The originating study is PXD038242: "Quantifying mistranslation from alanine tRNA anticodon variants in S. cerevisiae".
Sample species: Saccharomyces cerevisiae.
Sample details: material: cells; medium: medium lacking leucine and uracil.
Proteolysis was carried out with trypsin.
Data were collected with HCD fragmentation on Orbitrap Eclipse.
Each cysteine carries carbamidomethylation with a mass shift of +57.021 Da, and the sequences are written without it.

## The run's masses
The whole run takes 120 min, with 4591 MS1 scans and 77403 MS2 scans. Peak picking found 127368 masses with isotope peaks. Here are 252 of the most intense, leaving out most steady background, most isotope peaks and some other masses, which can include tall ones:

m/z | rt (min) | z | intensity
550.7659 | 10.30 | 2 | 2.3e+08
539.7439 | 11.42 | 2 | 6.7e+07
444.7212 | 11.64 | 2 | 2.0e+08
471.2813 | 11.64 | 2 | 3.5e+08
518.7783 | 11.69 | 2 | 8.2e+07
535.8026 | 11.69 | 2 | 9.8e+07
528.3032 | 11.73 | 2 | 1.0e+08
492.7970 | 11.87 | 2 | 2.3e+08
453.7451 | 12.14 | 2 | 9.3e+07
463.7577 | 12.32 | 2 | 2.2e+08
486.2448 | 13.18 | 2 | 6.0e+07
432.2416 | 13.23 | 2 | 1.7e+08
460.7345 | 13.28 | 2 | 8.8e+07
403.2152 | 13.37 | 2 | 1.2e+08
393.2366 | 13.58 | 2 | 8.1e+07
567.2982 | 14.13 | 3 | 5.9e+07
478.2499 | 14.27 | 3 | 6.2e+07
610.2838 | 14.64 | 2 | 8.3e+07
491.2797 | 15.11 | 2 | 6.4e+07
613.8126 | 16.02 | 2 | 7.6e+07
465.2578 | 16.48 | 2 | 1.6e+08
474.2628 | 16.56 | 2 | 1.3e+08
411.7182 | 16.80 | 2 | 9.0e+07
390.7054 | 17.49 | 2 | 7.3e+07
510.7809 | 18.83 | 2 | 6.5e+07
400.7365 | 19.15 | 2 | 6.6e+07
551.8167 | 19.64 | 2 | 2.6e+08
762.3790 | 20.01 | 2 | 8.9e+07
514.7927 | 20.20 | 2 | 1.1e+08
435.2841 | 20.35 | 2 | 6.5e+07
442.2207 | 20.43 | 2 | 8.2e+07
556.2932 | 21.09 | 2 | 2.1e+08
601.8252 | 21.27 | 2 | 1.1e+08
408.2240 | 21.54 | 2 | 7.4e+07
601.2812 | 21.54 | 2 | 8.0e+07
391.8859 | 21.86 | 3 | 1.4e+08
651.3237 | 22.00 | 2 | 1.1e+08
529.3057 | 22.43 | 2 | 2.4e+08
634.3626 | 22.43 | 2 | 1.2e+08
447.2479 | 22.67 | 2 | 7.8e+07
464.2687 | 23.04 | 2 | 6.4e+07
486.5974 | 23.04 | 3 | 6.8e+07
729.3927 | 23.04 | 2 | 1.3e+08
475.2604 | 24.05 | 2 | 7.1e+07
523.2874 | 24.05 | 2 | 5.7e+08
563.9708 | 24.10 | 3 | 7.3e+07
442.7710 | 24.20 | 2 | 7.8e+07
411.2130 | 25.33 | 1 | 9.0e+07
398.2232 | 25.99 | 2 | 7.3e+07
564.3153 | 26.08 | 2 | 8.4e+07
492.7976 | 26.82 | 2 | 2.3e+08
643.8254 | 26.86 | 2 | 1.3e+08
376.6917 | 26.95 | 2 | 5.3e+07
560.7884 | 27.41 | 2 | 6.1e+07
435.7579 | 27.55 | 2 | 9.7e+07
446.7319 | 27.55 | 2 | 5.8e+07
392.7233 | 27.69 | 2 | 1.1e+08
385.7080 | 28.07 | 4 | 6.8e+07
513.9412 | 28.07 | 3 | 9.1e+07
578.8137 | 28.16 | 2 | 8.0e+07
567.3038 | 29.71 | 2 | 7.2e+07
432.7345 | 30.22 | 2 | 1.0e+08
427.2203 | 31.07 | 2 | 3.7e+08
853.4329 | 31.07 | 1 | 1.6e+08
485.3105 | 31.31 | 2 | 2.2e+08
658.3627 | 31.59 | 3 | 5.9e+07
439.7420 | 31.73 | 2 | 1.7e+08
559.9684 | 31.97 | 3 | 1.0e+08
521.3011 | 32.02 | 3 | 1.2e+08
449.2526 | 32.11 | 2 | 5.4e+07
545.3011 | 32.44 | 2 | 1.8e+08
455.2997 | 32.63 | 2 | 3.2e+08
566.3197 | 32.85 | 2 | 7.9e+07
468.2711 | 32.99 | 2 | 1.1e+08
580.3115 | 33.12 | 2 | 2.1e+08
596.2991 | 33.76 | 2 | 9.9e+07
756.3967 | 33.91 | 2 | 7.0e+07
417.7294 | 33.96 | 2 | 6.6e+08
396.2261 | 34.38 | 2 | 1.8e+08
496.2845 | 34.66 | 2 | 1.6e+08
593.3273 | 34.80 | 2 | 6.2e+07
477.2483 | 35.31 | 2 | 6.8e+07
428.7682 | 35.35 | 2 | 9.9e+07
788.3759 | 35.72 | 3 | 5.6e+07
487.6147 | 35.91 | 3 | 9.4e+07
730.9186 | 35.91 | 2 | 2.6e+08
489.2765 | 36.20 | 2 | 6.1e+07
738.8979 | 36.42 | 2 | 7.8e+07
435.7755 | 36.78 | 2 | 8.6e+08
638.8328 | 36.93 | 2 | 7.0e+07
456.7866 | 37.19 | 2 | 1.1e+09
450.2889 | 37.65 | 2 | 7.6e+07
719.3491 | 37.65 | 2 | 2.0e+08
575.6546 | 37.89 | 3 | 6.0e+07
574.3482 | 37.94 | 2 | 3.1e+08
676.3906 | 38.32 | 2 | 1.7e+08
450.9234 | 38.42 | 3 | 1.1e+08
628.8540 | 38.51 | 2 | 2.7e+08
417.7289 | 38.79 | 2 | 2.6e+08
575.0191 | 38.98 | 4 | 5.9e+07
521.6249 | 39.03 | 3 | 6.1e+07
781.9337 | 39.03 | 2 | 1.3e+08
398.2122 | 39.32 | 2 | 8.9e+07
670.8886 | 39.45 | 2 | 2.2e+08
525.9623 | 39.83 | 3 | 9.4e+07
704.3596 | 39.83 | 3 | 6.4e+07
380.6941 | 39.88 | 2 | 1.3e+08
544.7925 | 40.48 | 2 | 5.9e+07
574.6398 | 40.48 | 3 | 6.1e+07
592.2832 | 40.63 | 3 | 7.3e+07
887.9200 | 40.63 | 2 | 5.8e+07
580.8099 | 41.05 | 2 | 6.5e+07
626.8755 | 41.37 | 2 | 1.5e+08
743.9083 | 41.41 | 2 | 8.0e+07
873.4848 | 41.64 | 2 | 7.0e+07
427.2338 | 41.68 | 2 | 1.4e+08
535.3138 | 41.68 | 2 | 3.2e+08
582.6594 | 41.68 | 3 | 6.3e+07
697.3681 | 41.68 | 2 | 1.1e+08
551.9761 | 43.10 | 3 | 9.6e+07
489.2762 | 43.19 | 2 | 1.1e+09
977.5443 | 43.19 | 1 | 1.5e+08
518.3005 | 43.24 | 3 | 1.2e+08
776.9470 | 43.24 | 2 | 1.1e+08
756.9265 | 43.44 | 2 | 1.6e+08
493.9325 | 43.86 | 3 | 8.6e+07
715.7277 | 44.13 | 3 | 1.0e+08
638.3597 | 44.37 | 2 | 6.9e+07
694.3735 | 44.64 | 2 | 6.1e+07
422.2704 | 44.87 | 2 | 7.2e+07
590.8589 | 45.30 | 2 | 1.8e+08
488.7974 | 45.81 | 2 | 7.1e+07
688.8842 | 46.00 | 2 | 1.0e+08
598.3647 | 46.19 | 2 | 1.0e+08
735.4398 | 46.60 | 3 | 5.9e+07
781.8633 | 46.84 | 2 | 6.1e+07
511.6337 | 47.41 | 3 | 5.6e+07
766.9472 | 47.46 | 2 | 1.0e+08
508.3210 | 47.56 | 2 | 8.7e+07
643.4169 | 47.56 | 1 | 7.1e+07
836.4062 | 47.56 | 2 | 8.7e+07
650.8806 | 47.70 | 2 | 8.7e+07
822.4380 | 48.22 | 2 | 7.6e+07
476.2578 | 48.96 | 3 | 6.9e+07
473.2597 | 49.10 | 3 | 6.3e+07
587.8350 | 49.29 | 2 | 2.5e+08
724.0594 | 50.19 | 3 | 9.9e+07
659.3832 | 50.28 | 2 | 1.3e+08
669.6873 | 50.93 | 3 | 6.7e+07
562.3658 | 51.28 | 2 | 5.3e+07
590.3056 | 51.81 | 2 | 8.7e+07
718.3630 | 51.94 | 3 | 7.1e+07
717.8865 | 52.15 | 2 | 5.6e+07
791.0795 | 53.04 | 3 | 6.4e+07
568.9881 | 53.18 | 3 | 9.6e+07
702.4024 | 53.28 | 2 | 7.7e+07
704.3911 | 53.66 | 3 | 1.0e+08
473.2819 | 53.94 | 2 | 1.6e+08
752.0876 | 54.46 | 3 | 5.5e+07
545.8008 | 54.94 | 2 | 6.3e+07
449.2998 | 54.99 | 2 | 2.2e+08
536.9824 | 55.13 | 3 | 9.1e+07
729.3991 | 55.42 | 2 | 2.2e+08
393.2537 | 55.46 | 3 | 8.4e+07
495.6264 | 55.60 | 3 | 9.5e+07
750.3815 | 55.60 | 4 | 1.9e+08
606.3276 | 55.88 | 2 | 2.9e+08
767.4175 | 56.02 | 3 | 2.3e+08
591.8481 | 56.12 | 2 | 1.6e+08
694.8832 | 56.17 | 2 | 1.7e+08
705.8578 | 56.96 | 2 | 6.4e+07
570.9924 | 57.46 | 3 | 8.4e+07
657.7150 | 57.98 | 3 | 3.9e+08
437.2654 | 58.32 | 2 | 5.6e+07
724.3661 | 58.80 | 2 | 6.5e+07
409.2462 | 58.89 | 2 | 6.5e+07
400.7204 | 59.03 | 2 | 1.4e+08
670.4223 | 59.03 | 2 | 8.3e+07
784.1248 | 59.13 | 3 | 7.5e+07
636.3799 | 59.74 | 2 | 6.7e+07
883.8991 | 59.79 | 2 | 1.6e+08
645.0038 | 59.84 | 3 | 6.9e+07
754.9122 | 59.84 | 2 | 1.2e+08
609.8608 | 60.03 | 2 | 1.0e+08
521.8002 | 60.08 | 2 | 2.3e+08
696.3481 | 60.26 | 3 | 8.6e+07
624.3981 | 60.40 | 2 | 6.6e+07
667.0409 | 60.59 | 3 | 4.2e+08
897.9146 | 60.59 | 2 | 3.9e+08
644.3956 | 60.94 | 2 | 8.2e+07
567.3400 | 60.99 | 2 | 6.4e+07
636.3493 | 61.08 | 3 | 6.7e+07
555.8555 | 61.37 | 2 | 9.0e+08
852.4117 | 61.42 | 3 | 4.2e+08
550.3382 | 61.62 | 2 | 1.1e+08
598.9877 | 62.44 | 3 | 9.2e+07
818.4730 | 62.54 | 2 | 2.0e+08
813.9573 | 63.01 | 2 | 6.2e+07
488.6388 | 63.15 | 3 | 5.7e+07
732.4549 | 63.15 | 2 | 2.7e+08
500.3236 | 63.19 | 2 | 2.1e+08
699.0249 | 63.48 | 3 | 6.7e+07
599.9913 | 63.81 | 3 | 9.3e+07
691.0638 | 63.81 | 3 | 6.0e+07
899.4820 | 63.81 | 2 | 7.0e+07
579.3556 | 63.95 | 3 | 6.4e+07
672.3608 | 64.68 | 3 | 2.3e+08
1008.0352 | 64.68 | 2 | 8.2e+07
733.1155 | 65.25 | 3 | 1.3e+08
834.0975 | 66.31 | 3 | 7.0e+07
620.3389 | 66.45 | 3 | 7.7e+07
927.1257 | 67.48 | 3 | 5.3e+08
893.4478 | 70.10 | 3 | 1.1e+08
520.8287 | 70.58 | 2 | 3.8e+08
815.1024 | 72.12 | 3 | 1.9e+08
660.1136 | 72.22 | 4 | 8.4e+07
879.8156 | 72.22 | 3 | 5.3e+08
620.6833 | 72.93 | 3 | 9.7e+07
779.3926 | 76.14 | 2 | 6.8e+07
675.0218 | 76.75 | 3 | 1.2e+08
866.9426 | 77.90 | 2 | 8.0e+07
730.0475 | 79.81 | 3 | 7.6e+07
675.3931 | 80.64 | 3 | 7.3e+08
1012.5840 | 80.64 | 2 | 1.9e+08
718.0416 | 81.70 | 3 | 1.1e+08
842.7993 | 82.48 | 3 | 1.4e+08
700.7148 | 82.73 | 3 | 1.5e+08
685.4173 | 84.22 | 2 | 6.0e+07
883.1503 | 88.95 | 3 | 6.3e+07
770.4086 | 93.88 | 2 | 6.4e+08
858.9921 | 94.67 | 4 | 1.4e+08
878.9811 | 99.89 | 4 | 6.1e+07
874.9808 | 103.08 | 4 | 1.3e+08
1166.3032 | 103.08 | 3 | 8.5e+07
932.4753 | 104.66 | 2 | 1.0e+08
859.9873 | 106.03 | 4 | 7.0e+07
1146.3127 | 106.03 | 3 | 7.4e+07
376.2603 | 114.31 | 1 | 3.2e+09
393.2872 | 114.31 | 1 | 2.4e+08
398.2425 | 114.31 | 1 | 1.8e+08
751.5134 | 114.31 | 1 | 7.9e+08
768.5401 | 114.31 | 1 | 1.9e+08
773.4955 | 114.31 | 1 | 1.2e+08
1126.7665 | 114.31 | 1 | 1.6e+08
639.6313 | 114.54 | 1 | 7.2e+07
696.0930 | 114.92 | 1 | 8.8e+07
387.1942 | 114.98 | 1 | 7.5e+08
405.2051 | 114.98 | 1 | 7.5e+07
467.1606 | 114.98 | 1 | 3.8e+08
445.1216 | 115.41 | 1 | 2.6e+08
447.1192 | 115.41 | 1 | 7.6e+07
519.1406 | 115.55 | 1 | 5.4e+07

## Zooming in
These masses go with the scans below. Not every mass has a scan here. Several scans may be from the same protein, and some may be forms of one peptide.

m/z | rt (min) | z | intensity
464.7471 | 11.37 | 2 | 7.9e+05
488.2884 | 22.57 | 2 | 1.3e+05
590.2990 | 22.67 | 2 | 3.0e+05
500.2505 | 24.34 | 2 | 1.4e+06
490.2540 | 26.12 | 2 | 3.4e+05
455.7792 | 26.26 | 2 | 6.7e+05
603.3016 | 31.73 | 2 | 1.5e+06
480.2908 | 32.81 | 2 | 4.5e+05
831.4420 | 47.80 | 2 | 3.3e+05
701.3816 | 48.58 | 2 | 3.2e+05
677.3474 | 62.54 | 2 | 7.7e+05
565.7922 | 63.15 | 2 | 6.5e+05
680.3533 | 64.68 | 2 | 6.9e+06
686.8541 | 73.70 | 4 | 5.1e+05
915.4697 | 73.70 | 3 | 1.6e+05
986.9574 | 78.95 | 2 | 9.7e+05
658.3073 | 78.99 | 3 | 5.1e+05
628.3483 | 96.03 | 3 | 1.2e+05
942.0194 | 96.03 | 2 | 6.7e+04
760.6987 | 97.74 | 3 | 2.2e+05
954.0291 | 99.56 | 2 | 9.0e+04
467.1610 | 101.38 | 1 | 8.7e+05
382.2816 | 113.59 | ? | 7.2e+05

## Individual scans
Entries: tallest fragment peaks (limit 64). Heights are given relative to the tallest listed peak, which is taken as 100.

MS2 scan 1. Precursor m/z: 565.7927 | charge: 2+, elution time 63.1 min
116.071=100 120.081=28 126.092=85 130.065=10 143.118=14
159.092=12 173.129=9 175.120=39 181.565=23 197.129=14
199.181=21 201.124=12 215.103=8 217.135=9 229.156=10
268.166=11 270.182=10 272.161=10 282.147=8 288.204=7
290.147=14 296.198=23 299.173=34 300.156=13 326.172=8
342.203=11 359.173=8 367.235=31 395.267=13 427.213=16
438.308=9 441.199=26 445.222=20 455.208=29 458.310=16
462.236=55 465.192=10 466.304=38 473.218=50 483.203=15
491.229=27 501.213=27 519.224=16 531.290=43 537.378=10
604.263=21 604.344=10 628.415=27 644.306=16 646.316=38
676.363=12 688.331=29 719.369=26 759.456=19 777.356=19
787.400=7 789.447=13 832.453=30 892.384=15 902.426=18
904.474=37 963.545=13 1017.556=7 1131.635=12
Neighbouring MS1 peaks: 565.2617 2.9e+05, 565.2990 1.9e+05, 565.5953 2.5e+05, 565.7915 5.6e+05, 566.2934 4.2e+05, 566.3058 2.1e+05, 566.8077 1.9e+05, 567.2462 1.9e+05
Peak labels: y1 116.07 | immonium K(ac)-17 126.09 | a1 143.12 | y2 229.16 | b2-17 282.15 | b2 299.17 | y3-18 326.17 | internal PEVD 441.20 | b3 462.24 | b5 688.33 | b6 787.40 | b7 902.43
Best match: K[Acetyl]QYPEVDLP (confidence 98%)
Source protein: ULP1-interacting protein 3 (UIP3, P39547)
Probably co-isolated: ILDLADITTR, charge 2, m/z 565.83; its peaks: y1 175.12 | b3 342.20 | y6 676.36 | y7 789.45 | y8 904.47 | y9 1017.56

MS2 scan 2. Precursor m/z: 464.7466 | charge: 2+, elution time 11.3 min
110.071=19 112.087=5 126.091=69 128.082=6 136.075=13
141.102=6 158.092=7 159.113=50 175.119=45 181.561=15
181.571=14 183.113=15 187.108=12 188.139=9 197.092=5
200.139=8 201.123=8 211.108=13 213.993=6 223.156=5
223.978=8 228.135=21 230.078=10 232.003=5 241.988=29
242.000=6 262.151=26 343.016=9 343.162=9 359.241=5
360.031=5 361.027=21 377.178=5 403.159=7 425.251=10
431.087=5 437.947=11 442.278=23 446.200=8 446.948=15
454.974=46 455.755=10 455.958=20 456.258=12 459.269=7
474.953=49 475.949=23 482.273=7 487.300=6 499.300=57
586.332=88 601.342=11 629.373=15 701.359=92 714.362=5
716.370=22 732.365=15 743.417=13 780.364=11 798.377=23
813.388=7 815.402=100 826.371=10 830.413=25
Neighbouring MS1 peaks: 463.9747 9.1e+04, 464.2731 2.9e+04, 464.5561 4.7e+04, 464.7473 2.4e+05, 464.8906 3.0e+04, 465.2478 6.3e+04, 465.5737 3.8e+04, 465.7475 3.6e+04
Peak labels: immonium R-17 112.09 | immonium K(ac)-17 126.09 | y1-17 158.09 | y1 175.12 | a2 200.14 | b2-17 211.11 | b2 228.14 | internal ND 230.08 | b3 343.16 | y3-17 425.25 | y3 442.28 | y4-17 482.27 | y4 499.30 | y5 586.33 | y6 701.36 | y7-17 798.38 | y7 815.40
Best match: INDSGPK[Acetyl]R (confidence 99%)
Source protein: Uncharacterized protein YKL018C-A (YKL018C-A, Q3E7A7)

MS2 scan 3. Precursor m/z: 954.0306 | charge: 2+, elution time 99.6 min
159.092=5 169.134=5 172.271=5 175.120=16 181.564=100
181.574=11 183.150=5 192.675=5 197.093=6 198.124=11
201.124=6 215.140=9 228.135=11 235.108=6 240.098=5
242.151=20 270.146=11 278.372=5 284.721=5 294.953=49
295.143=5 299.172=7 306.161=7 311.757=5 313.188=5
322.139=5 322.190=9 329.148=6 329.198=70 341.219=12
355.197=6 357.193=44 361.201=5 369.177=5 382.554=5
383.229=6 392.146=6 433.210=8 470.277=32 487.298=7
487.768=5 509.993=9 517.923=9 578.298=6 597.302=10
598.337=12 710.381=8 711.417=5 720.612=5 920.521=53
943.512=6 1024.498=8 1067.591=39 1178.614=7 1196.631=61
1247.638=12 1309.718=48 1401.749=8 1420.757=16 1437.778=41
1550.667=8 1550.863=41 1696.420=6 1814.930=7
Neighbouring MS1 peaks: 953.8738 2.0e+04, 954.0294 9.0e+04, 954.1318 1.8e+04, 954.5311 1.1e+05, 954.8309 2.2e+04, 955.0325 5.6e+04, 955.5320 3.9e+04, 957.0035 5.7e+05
Peak labels: immonium W 159.09 | y1 175.12 | internal YA 235.11 | internal LQ 242.15 | internal YAS 322.14 | a2 329.20 | b2 357.19 | b3 470.28 | y5 597.30 | b4 598.34 | y6 710.38 | b5 711.42 | y8 920.52 | y9 1067.59 | y10-18 1178.61 | y10 1196.63 | y11 1309.72 | y12-17 1420.76 | y12 1437.78 | y13 1550.86
Best match: K[Acetyl]WLQIEFPILYASTR (confidence 99%)
Source protein: tRNA(Thr) (cytosine(32)-N(3))-methyltransferase (ABP140, Q08641)

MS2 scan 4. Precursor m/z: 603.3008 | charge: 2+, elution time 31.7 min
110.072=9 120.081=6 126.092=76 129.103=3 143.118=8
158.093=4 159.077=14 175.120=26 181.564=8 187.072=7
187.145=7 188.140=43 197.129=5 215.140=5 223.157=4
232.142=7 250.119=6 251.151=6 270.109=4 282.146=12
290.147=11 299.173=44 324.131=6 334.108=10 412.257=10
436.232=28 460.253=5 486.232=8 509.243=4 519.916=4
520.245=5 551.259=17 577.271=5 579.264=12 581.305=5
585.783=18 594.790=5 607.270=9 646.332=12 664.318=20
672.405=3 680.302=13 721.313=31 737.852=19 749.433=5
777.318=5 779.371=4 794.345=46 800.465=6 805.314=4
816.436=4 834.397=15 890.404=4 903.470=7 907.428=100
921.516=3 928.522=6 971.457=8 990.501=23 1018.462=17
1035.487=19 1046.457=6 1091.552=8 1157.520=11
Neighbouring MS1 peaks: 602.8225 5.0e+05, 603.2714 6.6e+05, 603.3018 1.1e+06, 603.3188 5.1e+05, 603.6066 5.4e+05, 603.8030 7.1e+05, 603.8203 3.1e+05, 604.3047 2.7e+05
Peak labels: immonium F 120.08 | immonium K(ac)-17 126.09 | a1 143.12 | y1-17 158.09 | y1 175.12 | y2 232.14 | b2-17 282.15 | b2 299.17 | b3 412.26 | y4 436.23 | y9-18^2+ 509.24 | y5 551.26 | parent-17^2+ 594.79 | y6 680.30 | y7-17 777.32 | y7 794.35 | y8-17 890.40 | y8 907.43 | y9-17 1018.46 | y9 1035.49
Best match: K[Acetyl]QLNEDGFGR (confidence 99%)
Source protein: Uncharacterized protein YKL018C-A (YKL018C-A, Q3E7A7)

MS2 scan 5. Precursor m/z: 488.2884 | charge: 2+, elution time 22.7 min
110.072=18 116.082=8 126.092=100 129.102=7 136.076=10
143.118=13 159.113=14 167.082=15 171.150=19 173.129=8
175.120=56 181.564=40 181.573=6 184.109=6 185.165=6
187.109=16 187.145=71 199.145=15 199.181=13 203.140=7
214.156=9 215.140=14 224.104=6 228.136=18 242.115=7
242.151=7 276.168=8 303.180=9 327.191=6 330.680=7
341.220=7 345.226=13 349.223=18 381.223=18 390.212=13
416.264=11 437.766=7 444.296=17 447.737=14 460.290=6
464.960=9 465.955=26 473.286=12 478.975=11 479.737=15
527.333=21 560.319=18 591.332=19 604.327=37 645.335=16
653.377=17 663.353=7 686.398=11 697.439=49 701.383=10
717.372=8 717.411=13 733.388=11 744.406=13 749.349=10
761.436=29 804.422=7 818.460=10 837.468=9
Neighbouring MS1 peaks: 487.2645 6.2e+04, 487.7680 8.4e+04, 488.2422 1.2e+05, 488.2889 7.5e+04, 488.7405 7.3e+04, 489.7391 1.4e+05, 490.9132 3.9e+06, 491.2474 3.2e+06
Peak labels: immonium K(ac)-17 126.09 | immonium K(ac) 143.12 | y1 175.12 | a2 187.15 | b2 215.14 | y2 345.23 | y5-64^2+ 349.22 | y5^2+ 381.22 | y6^2+ 437.77 | y3 444.30 | y4-64 527.33 | y4 591.33 | y5-64 697.44 | y5-17 744.41 | y5 761.44
Best match: TLK[Acetyl]M[Oxidation]VK[Acetyl]R (confidence 90%)
Source protein: Uncharacterized protein YKL018C-A (YKL018C-A, Q3E7A7)

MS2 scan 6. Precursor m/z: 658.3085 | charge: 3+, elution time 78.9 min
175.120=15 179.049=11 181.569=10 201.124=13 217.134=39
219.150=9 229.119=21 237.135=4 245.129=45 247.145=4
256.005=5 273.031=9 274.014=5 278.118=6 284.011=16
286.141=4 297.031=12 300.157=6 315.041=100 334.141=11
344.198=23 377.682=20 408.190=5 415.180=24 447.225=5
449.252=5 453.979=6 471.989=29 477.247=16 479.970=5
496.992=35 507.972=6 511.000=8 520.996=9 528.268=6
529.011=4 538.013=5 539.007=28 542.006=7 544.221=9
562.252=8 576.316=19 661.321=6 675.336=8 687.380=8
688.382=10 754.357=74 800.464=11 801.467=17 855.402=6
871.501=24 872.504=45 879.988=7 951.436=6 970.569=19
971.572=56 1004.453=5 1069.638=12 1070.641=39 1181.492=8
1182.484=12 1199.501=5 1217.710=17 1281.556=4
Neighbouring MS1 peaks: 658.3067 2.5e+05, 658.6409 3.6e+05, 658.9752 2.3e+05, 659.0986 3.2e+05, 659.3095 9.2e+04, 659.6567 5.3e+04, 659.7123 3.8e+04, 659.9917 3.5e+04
Peak labels: y1 179.05 | a2 201.12 | b2 229.12 | y2 278.12 | internal DLG 286.14 | internal LGE 300.16 | internal GEF 334.14 | y6^2+ 377.68 | y3 415.18 | internal LGEF 447.23 | internal PLEH 477.25 | b5 528.27 | y4 544.22 | internal PLEHV 576.32 | b6 675.34 | y6 754.36 | y7 855.40 | y8-18 951.44 | b9 1004.45 | y10-18 1181.49 | y10-17 1182.48 | y10 1199.50 | y11-17 1281.56
Best match: IDLGEFVDDNTPLEHVC (confidence 99%)
Source protein: Putative carboxymethylenebutenolidase (YDL086W, Q07505)

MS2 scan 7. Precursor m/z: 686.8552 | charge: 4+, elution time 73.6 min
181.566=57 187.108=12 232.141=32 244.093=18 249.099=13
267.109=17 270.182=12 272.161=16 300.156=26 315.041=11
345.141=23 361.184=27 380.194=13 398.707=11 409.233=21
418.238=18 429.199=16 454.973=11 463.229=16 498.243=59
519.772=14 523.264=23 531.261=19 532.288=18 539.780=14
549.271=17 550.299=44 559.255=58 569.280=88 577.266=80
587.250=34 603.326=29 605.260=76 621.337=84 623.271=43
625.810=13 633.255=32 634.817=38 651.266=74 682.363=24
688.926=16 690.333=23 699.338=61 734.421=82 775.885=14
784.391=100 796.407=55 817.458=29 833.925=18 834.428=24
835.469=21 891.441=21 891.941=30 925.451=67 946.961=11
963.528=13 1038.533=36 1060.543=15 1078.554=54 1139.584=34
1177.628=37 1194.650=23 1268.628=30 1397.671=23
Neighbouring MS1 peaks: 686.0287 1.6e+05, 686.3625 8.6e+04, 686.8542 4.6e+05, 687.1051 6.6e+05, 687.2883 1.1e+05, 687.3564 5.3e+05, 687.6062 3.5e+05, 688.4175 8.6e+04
Peak labels: y2 232.14 | internal QD 244.09 | b2-18 249.10 | b2 267.11 | internal VK[Acetyl] 270.18 | internal K[Acetyl]E-28 272.16 | internal K[Acetyl]E 300.16 | internal TQD 345.14 | y3 361.18 | b3 380.19 | y7^2+ 398.71 | b7-18^2+ 409.23 | b7^2+ 418.24 | internal K[Acetyl]EE 429.20 | y8^2+ 463.23 | y4 498.24 | y9^2+ 519.77 | y13^3+ 523.26 | b4-18 532.29 | b9^2+ 539.78 | b4 550.30 | y5 569.28 | b5-18 603.33 | b5 621.34 | y11-18^2+ 625.81 | y11^2+ 634.82 | y6 682.36 | y12-18^2+ 690.33 | y12^2+ 699.34 | b6 734.42 | y13-17^2+ 775.89 | y13^2+ 784.39 | y7 796.41 | b7-18 817.46 | y14^2+ 833.93 | y14^2+ M+1 834.43 | b7 835.47 | y15^2+ 891.44 | y15^2+ M+1 891.94 | y8 925.45 | y16-17^2+ 946.96 | b8 963.53 | y9 1038.53 | b9-18 1060.54 | b9 1078.55 | y10 1139.58 | b10 1177.63 | y11 1268.63 | y12 1397.67
Best match: EHLK[Acetyl]ALTQDVK[Acetyl]EETLENIAHEGR (confidence 90%)
Source protein: tRNA(Thr) (cytosine(32)-N(3))-methyltransferase (ABP140, Q08641)

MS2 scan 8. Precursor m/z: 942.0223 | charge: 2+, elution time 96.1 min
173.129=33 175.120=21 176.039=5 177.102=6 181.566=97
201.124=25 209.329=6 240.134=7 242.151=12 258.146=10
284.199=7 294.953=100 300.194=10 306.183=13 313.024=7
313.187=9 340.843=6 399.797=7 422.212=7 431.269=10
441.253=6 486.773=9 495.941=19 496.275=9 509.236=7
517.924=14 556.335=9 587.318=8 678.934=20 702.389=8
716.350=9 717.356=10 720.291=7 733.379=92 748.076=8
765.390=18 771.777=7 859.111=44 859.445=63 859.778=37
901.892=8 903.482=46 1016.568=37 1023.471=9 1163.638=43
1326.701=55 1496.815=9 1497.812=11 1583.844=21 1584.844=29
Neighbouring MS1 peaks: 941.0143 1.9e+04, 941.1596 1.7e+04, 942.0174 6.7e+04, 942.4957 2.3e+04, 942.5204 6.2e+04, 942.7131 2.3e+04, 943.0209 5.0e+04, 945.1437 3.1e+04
Peak labels: a2 173.13 | y1 175.12 | b2 201.12 | b3 300.19 | internal FLK[Acetyl] 431.27 | b6-18 702.39 | y5-17 716.35 | y5 733.38 | y6 903.48 | y7 1016.57 | y8 1163.64 | y9 1326.70 | y10 1496.82 | y10 M+1 1497.81 | y11 1583.84 | y11 M+1 1584.84
Best match: SLVSK[Acetyl]YFLK[Acetyl]PFWQR (confidence 90%)
Source protein: Choline/ethanolaminephosphotransferase 1 (EPT1, P22140)

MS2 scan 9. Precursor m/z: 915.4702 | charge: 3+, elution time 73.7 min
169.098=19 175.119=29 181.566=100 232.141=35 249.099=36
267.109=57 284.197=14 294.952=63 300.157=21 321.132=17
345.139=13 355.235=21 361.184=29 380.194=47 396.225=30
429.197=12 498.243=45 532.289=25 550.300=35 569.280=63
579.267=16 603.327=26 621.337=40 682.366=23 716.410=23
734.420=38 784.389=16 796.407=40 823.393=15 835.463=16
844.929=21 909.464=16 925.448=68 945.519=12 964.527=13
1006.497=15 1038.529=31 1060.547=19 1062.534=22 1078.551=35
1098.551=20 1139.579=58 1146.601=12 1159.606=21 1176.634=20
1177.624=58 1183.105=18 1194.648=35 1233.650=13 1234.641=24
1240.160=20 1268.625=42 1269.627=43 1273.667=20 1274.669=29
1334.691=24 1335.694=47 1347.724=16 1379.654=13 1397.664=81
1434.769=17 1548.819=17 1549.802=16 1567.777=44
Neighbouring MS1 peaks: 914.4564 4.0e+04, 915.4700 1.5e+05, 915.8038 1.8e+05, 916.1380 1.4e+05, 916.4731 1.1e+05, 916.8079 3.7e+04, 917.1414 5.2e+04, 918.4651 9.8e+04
The same neutral mass as scan 7, at another charge and at about the same time. Shared peaks include that scan's y6, y7, y8, y9, y10, y11, y12 and y13^2+.
Peak labels: y1 175.12 | y2 232.14 | b2-18 249.10 | b2 267.11 | internal LK[Acetyl] 284.20 | internal K[Acetyl]E 300.16 | internal TQD 345.14 | internal LK[Acetyl]A 355.24 | y3 361.18 | b3 380.19 | internal K[Acetyl]EE 429.20 | y4 498.24 | b4-18 532.29 | b4 550.30 | y5 569.28 | b5-18 603.33 | b5 621.34 | y6 682.37 | b6-18 716.41 | b6 734.42 | y13^2+ 784.39 | y7 796.41 | b7 835.46 | b14-18^2+ 844.93 | parent-18^3+ 909.46 | y8 925.45 | b8-18 945.52 | y9 1038.53 | b9-18 1060.55 | y18^2+ 1062.53 | b9 1078.55 | y10 1139.58 | b10-18 1159.61 | b10 1177.62 | y20^2+ 1183.11 | y11 1268.63 | y11 M+1 1269.63 | b11 1347.72 | y12-18 1379.65 | y12 1397.66 | y13 1567.78
Best match: EHLK[Acetyl]ALTQDVK[Acetyl]EETLENIAHEGR (confidence 90%)
Source protein: tRNA(Thr) (cytosine(32)-N(3))-methyltransferase (ABP140, Q08641)

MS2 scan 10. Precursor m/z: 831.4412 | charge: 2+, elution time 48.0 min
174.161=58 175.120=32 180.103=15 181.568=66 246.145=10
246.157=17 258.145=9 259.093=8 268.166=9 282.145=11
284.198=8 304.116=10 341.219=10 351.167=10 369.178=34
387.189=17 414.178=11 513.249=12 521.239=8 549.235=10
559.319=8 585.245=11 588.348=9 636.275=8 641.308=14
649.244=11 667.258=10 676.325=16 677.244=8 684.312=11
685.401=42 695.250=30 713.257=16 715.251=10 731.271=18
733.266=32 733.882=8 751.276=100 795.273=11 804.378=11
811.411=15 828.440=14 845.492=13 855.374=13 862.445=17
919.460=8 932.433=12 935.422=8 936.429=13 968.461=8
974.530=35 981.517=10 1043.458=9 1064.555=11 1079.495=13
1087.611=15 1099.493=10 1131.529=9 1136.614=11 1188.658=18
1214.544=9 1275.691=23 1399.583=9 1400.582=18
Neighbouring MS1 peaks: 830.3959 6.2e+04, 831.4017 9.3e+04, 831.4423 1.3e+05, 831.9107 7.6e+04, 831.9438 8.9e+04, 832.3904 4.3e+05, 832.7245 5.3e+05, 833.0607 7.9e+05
Peak labels: y1 175.12 | b3-18 369.18 | b3 387.19 | y5 559.32 | y9 974.53 | y10 1087.61 | y11 1188.66 | y12 1275.69
Best match: ESK[Acetyl]STINTSLSSPLR (confidence 80%) or [Acetyl]-ESKSTINTSLSSPLR (confidence 10%)
Source protein: Protein SKG3 (SKG3, Q06315)

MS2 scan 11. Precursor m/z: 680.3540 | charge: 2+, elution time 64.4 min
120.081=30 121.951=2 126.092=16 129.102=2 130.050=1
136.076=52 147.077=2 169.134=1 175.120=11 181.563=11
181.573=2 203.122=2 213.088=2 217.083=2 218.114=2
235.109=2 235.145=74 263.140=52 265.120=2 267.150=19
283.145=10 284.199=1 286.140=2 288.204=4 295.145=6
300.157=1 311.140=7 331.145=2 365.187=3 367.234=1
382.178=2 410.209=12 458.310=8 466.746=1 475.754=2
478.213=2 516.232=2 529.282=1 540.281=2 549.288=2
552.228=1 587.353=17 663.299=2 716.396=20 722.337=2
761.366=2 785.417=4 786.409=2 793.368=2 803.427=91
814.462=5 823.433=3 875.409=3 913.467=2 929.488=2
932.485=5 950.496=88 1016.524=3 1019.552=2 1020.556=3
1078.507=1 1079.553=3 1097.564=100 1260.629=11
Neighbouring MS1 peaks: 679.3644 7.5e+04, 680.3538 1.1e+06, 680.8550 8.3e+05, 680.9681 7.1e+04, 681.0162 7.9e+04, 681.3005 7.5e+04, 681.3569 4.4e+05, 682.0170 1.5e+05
Peak labels: immonium F 120.08 | immonium K(ac)-17 126.09 | immonium Y 136.08 | y1 175.12 | internal SE 217.08 | internal FS 235.11 | a2 235.15 | b2 263.14 | internal FF-28 267.15 | internal YF-28 283.15 | internal K[Acetyl]L 284.20 | y2 288.20 | internal FF 295.15 | internal EK[Acetyl] 300.16 | internal YF 311.14 | internal FFS 382.18 | b3 410.21 | y3 458.31 | y7-18^2+ 466.75 | y7^2+ 475.75 | internal SEEK[Acetyl] 516.23 | y8-18^2+ 540.28 | y8^2+ 549.29 | y4 587.35 | y5 716.40 | y6-18 785.42 | y6-17 786.41 | y6 803.43 | y7-18 932.49 | y7 950.50 | y8-18 1079.55 | y8 1097.56 | y9 1260.63
Best match: VYFFSEEK[Acetyl]LR (confidence 99%)
Source protein: tRNA(Thr) (cytosine(32)-N(3))-methyltransferase (ABP140, Q08641)

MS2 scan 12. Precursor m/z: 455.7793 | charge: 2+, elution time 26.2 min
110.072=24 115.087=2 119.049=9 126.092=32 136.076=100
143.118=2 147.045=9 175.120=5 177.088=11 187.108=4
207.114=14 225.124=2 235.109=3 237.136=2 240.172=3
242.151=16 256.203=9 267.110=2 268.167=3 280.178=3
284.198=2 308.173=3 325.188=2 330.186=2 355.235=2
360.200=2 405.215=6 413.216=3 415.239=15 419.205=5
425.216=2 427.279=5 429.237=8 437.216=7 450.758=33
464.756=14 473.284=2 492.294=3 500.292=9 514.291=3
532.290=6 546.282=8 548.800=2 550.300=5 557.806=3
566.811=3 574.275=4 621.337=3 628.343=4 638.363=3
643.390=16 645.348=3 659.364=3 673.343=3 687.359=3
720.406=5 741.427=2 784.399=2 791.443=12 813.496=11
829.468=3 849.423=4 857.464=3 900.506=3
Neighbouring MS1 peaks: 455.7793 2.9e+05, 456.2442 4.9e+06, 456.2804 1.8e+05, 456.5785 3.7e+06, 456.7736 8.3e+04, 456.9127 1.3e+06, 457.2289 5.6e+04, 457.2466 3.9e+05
Peak labels: immonium K(ac)-17 126.09 | immonium K(ac) 143.12 | y1 175.12 | a2 240.17 | b2 268.17 | b3 325.19 | y3 360.20 | y4 473.28 | y6 643.39 | y7 813.50
Best match: PK[Acetyl]GLIANR (confidence 85%)
Source protein: Protein SKG3 (SKG3, Q06315)

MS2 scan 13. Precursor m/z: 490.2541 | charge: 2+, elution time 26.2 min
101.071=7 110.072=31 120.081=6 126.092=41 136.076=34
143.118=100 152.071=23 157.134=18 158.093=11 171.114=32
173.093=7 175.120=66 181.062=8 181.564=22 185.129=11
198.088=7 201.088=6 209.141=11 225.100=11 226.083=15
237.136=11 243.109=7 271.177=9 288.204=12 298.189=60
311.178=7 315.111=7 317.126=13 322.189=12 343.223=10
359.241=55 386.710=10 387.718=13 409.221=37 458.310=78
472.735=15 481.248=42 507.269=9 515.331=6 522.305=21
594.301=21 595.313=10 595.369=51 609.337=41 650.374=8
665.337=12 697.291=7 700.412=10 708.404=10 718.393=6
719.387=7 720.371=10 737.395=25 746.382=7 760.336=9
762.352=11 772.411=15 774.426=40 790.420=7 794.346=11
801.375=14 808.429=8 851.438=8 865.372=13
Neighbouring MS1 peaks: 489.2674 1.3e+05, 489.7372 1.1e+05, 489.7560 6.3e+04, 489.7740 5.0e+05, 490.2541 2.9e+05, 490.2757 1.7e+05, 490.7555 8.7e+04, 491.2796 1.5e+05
Peak labels: a1 101.07 | immonium F 120.08 | y1-17 158.09 | y1 175.12 | b2-18 225.10 | b2-17 226.08 | b2 243.11 | y2 322.19 | y3 409.22 | parent-18^2+ 481.25 | y4 522.31 | y5 609.34 | y6-18 719.39 | y6-17 720.37 | y6 737.40 | y7 851.44
Best match: QNQSLSFR (confidence 99%)
Source protein: Protein SKG3 (SKG3, Q06315)

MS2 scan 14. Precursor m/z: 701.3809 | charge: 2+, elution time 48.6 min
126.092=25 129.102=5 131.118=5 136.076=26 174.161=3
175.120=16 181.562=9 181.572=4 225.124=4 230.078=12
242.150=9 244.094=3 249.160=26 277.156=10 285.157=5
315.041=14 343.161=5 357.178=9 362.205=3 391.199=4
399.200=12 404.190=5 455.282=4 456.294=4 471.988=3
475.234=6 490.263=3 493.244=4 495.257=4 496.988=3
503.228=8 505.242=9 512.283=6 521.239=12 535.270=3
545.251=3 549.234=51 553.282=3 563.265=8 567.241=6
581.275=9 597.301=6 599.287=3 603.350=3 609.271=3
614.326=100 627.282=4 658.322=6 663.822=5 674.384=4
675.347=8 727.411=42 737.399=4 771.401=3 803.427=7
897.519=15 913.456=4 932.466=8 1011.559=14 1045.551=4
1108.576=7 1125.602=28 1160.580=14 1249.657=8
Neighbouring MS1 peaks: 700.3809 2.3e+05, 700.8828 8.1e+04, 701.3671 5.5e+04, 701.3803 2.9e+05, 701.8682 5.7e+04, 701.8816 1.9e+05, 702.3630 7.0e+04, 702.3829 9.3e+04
Peak labels: immonium K(ac)-17 126.09 | immonium Y 136.08 | y1 175.12 | internal ND 230.08 | a2 249.16 | b2 277.16 | internal NK[Acetyl] 285.16 | internal IND 343.16 | b3 391.20 | internal NNK[Acetyl] 399.20 | y3 404.19 | b4 505.24 | internal LNNK[Acetyl] 512.28 | y5-17 597.30 | y5 614.33 | b5-17 658.32 | b5 675.35 | y6 727.41 | b6-17 771.40 | y7 897.52 | y8 1011.56 | y9-17 1108.58 | y9 1125.60
Best match: YLNNK[Acetyl]LPINDR (confidence 99%)
Source protein: Protein SKG3 (SKG3, Q06315)

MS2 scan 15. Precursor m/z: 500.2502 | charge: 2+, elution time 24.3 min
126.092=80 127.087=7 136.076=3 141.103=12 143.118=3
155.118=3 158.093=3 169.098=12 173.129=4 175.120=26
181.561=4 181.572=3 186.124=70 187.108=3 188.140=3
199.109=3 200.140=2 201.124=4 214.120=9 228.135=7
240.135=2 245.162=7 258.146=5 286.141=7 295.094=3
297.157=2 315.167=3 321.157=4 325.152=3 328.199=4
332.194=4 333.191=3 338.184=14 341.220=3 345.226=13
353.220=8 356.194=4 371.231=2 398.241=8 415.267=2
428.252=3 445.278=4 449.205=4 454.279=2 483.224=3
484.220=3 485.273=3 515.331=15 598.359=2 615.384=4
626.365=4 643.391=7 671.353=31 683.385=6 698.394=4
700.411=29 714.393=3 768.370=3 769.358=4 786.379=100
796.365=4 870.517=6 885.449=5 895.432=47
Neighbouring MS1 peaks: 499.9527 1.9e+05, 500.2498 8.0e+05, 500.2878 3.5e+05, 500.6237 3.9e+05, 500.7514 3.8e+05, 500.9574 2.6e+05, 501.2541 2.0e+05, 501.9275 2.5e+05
Peak labels: immonium K(ac)-17 126.09 | immonium Y 136.08 | immonium K(ac) 143.12 | y1-17 158.09 | y1 175.12 | a2 186.12 | b2 214.12 | internal DK[Acetyl]-28 258.15 | internal DK[Acetyl] 286.14 | y2-17 321.16 | y2 338.18 | internal DK[Acetyl]Y 449.21 | y3-17 484.22 | y4 671.35 | y5-18 768.37 | y5-17 769.36 | y5 786.38 | y6 885.45
Best match: NVDK[Acetyl]YYR (confidence 99%)
Source protein: Choline/ethanolaminephosphotransferase 1 (EPT1, P22140)

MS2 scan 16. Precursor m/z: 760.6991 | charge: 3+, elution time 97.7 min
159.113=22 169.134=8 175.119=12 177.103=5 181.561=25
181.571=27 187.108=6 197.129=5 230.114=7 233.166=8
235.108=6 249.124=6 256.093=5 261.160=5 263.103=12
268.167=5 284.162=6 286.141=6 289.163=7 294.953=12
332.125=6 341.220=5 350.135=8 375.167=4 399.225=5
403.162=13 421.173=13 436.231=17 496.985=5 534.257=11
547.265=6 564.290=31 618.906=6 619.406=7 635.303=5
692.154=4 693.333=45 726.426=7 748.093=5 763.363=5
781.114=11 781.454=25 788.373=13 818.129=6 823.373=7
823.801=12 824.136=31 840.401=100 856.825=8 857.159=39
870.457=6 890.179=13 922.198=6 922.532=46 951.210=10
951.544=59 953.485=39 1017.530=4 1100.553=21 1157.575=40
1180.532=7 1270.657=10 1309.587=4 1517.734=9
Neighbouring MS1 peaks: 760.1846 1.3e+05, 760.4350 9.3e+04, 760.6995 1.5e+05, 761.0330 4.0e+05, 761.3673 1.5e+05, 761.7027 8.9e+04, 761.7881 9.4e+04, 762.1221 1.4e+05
Peak labels: y1 175.12 | internal TQ 230.11 | internal FL-28 233.17 | a2 235.11 | internal FL 261.16 | b2 263.10 | y2 289.16 | b3-18 332.13 | b3 350.14 | b4-18 403.16 | b4 421.17 | y3 436.23 | b5 534.26 | y4-17 547.27 | y4 564.29 | b6 635.30 | y5 693.33 | b7 763.36 | y6-17 823.37 | y6 840.40 | y7 953.49 | y8 1100.55 | y9 1157.58 | b11 1180.53 | y10 1270.66 | b12-18 1309.59 | y12 1517.73
Best match: FDSAITQSCLGFLFEQFNR (confidence 99%)
Source protein: Putative carboxymethylenebutenolidase (YDL086W, Q07505)

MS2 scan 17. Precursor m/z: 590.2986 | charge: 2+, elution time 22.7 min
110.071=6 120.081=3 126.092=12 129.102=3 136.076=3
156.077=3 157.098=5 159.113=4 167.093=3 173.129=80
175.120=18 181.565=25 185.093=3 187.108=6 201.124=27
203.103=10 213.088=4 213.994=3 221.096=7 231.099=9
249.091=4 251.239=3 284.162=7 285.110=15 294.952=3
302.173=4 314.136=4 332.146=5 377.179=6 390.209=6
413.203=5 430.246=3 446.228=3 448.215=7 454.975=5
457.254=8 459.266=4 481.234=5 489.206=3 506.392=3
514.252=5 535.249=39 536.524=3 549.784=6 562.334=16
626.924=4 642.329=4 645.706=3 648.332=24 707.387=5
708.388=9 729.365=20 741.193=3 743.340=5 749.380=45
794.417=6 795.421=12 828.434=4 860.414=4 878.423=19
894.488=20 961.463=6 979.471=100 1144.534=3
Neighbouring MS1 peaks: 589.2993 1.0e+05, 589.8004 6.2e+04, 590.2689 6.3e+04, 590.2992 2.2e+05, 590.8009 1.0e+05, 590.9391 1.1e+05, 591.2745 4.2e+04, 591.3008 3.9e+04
Peak labels: a2 173.13 | y1 175.12 | b2 201.12 | internal TE-28 203.10 | internal TE-18 213.09 | internal TE 231.10 | b3-18 284.16 | b3 302.17 | internal TET-18 314.14 | internal TET 332.15 | y3 377.18 | b4-18 413.20 | y4 448.22 | y9-18^2+ 481.23 | b5-18 514.25 | y5 535.25 | y6 648.33 | y7 749.38 | y8-18 860.41 | y8 878.42 | y9-18 961.46 | y9 979.47
Best match: TVTETLSASDR (confidence 99%)
Source protein: Protein SKG3 (SKG3, Q06315)

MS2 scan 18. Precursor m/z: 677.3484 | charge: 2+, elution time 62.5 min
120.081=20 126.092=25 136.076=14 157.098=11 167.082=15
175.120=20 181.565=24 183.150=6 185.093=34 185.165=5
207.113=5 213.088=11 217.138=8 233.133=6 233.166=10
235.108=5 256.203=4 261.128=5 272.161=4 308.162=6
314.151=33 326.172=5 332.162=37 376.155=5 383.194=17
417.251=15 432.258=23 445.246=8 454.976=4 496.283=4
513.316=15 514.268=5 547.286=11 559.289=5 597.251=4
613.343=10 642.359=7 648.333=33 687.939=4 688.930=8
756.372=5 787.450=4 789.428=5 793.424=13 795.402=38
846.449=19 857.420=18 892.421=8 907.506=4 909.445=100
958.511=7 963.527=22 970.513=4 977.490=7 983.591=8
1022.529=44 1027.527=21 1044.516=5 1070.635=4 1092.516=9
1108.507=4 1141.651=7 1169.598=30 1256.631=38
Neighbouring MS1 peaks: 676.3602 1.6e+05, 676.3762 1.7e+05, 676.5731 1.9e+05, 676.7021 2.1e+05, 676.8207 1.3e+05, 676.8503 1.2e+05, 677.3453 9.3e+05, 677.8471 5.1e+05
Peak labels: immonium F 120.08 | a2 157.10 | b2-18 167.08 | y1 175.12 | b2 185.09 | internal SF-28 207.11 | internal SF 235.11 | b3-18 314.15 | b3 332.16 | a4 417.25 | y4 432.26 | b4 445.25 | y5 547.29 | b5 559.29 | y6 648.33 | y7 795.40 | y8-17 892.42 | y8 909.45 | y9 1022.53 | y10 1169.60 | y11 1256.63
Best match: PSFINFTDASVR (confidence 99%)
Source protein: Protein SKG3 (SKG3, Q06315)

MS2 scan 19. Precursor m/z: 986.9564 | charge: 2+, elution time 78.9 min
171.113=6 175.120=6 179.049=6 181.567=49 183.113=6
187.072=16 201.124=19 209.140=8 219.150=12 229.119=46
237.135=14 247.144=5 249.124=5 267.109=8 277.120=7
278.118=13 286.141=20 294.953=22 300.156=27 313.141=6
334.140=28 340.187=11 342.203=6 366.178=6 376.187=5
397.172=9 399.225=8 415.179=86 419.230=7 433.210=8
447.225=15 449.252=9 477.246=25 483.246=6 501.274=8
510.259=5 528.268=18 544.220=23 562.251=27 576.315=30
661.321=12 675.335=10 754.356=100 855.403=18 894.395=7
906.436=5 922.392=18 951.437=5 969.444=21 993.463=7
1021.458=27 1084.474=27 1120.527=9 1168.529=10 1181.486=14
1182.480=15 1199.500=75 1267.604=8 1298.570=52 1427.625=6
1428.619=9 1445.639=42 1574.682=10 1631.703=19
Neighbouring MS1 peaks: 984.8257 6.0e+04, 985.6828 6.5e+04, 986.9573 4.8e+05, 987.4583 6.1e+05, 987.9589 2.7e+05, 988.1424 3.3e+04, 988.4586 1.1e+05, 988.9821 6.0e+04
The same neutral mass as scan 6, at another charge and at about the same time. The peaks in common include scan 6's b6, y1, y2, y3, y4, y6, y7 and y10.
Peak labels: internal LG 171.11 | y1 179.05 | internal GE 187.07 | a2 201.12 | internal HV-28 209.14 | internal FV-28 219.15 | b2 229.12 | internal HV 237.14 | internal FV 247.14 | internal EF-28 249.12 | internal EH 267.11 | internal EF 277.12 | y2 278.12 | internal DLG 286.14 | internal LGE 300.16 | internal GEF 334.14 | internal PLE 340.19 | b3 342.20 | internal EHV 366.18 | internal EFV 376.19 | b4 399.23 | y3 415.18 | internal GEFV 433.21 | internal LGEF 447.23 | internal PLEH 477.25 | b5-18 510.26 | b5 528.27 | y4 544.22 | internal PLEHV 576.32 | b6 675.34 | y6 754.36 | y7 855.40 | y8-18 951.44 | y8 969.44 | y9 1084.47 | y10-18 1181.49 | y10-17 1182.48 | y10 1199.50 | y11 1298.57 | y12-18 1427.63 | y12-17 1428.62 | y12 1445.64 | y13 1574.68 | y14 1631.70
Best match: IDLGEFVDDNTPLEHVC (confidence 99%)
Source protein: Putative carboxymethylenebutenolidase (YDL086W, Q07505)

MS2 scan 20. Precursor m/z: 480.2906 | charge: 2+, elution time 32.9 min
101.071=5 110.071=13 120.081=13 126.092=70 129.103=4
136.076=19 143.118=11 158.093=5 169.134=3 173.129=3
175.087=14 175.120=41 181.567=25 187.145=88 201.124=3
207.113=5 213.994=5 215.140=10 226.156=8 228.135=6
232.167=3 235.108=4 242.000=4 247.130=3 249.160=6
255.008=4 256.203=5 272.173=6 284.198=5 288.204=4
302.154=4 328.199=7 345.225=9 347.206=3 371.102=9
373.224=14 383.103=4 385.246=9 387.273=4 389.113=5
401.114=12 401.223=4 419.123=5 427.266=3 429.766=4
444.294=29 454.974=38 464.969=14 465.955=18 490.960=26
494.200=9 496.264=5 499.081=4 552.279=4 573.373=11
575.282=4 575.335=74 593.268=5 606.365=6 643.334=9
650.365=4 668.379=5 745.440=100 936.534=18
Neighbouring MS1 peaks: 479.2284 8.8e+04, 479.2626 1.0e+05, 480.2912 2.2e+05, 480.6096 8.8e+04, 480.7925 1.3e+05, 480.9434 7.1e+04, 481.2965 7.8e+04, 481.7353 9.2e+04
Against scan 5, the neutral mass is about 16.00 Da lighter. Shared peaks include that scan's b2, y1, y2 and y3. Moved by the same mass, divided by the ion's charge: that scan's y4 to 575.34, y5 to 745.44, y5^2+ to 373.22, y6^2+ to 429.77.
Peak labels: immonium K(ac)-17 126.09 | immonium K(ac) 143.12 | y1-17 158.09 | y1 175.12 | a2 187.15 | b2 215.14 | internal LK[Acetyl]-28 256.20 | internal LK[Acetyl] 284.20 | internal K[Acetyl]M 302.15 | y2-17 328.20 | y2 345.23 | y5^2+ 373.22 | b3 385.25 | internal K[Acetyl]MV 401.22 | y3-17 427.27 | y6^2+ 429.77 | y3 444.29 | y4 575.34 | y5 745.44
Best match: TLK[Acetyl]MVK[Acetyl]R (confidence 90%)
Source protein: Uncharacterized protein YKL018C-A (YKL018C-A, Q3E7A7)

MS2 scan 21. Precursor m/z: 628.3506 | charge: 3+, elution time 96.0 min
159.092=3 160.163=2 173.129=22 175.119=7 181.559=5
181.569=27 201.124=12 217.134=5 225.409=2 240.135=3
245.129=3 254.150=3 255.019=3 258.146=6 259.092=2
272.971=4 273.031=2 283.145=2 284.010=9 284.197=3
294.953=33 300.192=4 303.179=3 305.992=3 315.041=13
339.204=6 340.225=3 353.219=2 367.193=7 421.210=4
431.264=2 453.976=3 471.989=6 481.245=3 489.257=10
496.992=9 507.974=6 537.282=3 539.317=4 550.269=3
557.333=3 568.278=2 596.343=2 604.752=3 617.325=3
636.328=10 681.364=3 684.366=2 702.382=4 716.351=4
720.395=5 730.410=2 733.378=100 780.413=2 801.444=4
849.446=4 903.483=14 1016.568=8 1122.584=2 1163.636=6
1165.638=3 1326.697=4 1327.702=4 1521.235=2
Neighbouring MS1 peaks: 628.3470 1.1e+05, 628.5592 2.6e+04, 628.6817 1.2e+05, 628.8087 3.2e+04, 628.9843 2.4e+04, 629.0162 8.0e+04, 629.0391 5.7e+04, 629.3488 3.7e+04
The same neutral mass as scan 8, in a different charge state and at about the same time. The peaks in common include scan 8's b2, b3, y1, y5, y6, y7, y8 and y9.
Peak labels: immonium W 159.09 | a2 173.13 | y1 175.12 | b2 201.12 | internal SK[Acetyl]-18 240.14 | y3^2+ 245.13 | internal SK[Acetyl] 258.15 | internal LK[Acetyl] 284.20 | b3 300.19 | y2 303.18 | y5^2+ 367.19 | internal SK[Acetyl]Y 421.21 | internal FLK[Acetyl] 431.26 | internal K[Acetyl]YF 481.25 | y3 489.26 | b5-18 539.32 | b5 557.33 | internal SK[Acetyl]YF 568.28 | y4 636.33 | b6-18 702.38 | y5-17 716.35 | b6 720.40 | y5 733.38 | b7-18 849.45 | y6 903.48 | y7 1016.57 | y8 1163.64 | y9 1326.70 | y9 M+1 1327.70
Best match: SLVSK[Acetyl]YFLK[Acetyl]PFWQR (confidence 90%)
Source protein: Choline/ethanolaminephosphotransferase 1 (EPT1, P22140)

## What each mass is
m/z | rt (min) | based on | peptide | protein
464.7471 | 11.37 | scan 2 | INDSGPK[Acetyl]R | YKL018C-A
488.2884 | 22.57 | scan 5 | TLK[Acetyl]M[Oxidation]VK[Acetyl]R | YKL018C-A
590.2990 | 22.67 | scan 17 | TVTETLSASDR | SKG3
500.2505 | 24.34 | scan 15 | NVDK[Acetyl]YYR | EPT1
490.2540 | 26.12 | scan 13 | QNQSLSFR | SKG3
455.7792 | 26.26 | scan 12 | PK[Acetyl]GLIANR | SKG3
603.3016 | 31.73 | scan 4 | K[Acetyl]QLNEDGFGR | YKL018C-A
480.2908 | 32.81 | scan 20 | TLK[Acetyl]MVK[Acetyl]R | YKL018C-A
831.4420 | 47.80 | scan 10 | ESK[Acetyl]STINTSLSSPLR (site uncertain) | SKG3
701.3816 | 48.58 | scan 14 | YLNNK[Acetyl]LPINDR | SKG3
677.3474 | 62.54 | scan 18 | PSFINFTDASVR | SKG3
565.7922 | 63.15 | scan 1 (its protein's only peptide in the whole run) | K[Acetyl]QYPEVDLP | UIP3 (rests on one peptide)
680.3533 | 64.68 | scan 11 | VYFFSEEK[Acetyl]LR | ABP140
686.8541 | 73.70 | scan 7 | EHLK[Acetyl]ALTQDVK[Acetyl]EETLENIAHEGR | ABP140
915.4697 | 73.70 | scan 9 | EHLK[Acetyl]ALTQDVK[Acetyl]EETLENIAHEGR | ABP140
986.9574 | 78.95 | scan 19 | IDLGEFVDDNTPLEHVC | YDL086W
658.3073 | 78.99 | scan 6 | IDLGEFVDDNTPLEHVC | YDL086W
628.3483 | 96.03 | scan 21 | SLVSK[Acetyl]YFLK[Acetyl]PFWQR | EPT1
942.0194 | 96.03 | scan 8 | SLVSK[Acetyl]YFLK[Acetyl]PFWQR | EPT1
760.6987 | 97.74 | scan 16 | FDSAITQSCLGFLFEQFNR | YDL086W
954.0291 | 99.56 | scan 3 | K[Acetyl]WLQIEFPILYASTR | ABP140
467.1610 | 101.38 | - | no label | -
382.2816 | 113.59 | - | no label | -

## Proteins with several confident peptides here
- Scans 2, 4, 5 and 20: 3 peptides of Uncharacterized protein YKL018C-A (YKL018C-A, Q3E7A7). These scans cover residues 54-60 and 66-83 of its 99 residues.
- Scans 3, 7, 9 and 11: 3 peptides of tRNA(Thr) (cytosine(32)-N(3))-methyltransferase (ABP140, Q08641). These scans cover residues 286-308, 415-429 and 577-586 of its 628 residues.
- Scans 6, 16 and 19: 2 peptides of Putative carboxymethylenebutenolidase (YDL086W, Q07505). These scans cover residues 235-253 and 257-273 of its 273 residues.
- Scans 8, 15 and 21: 2 peptides of Choline/ethanolaminephosphotransferase 1 (EPT1, P22140). These scans cover residues 24-37 and 239-245 of its 391 residues.
- Scans 10, 12, 13, 14, 17 and 18: 6 peptides of Protein SKG3 (SKG3, Q06315). These scans cover residues 153-164, 385-392, 673-687, 808-818, 931-938 and 966-976 of its 1026 residues.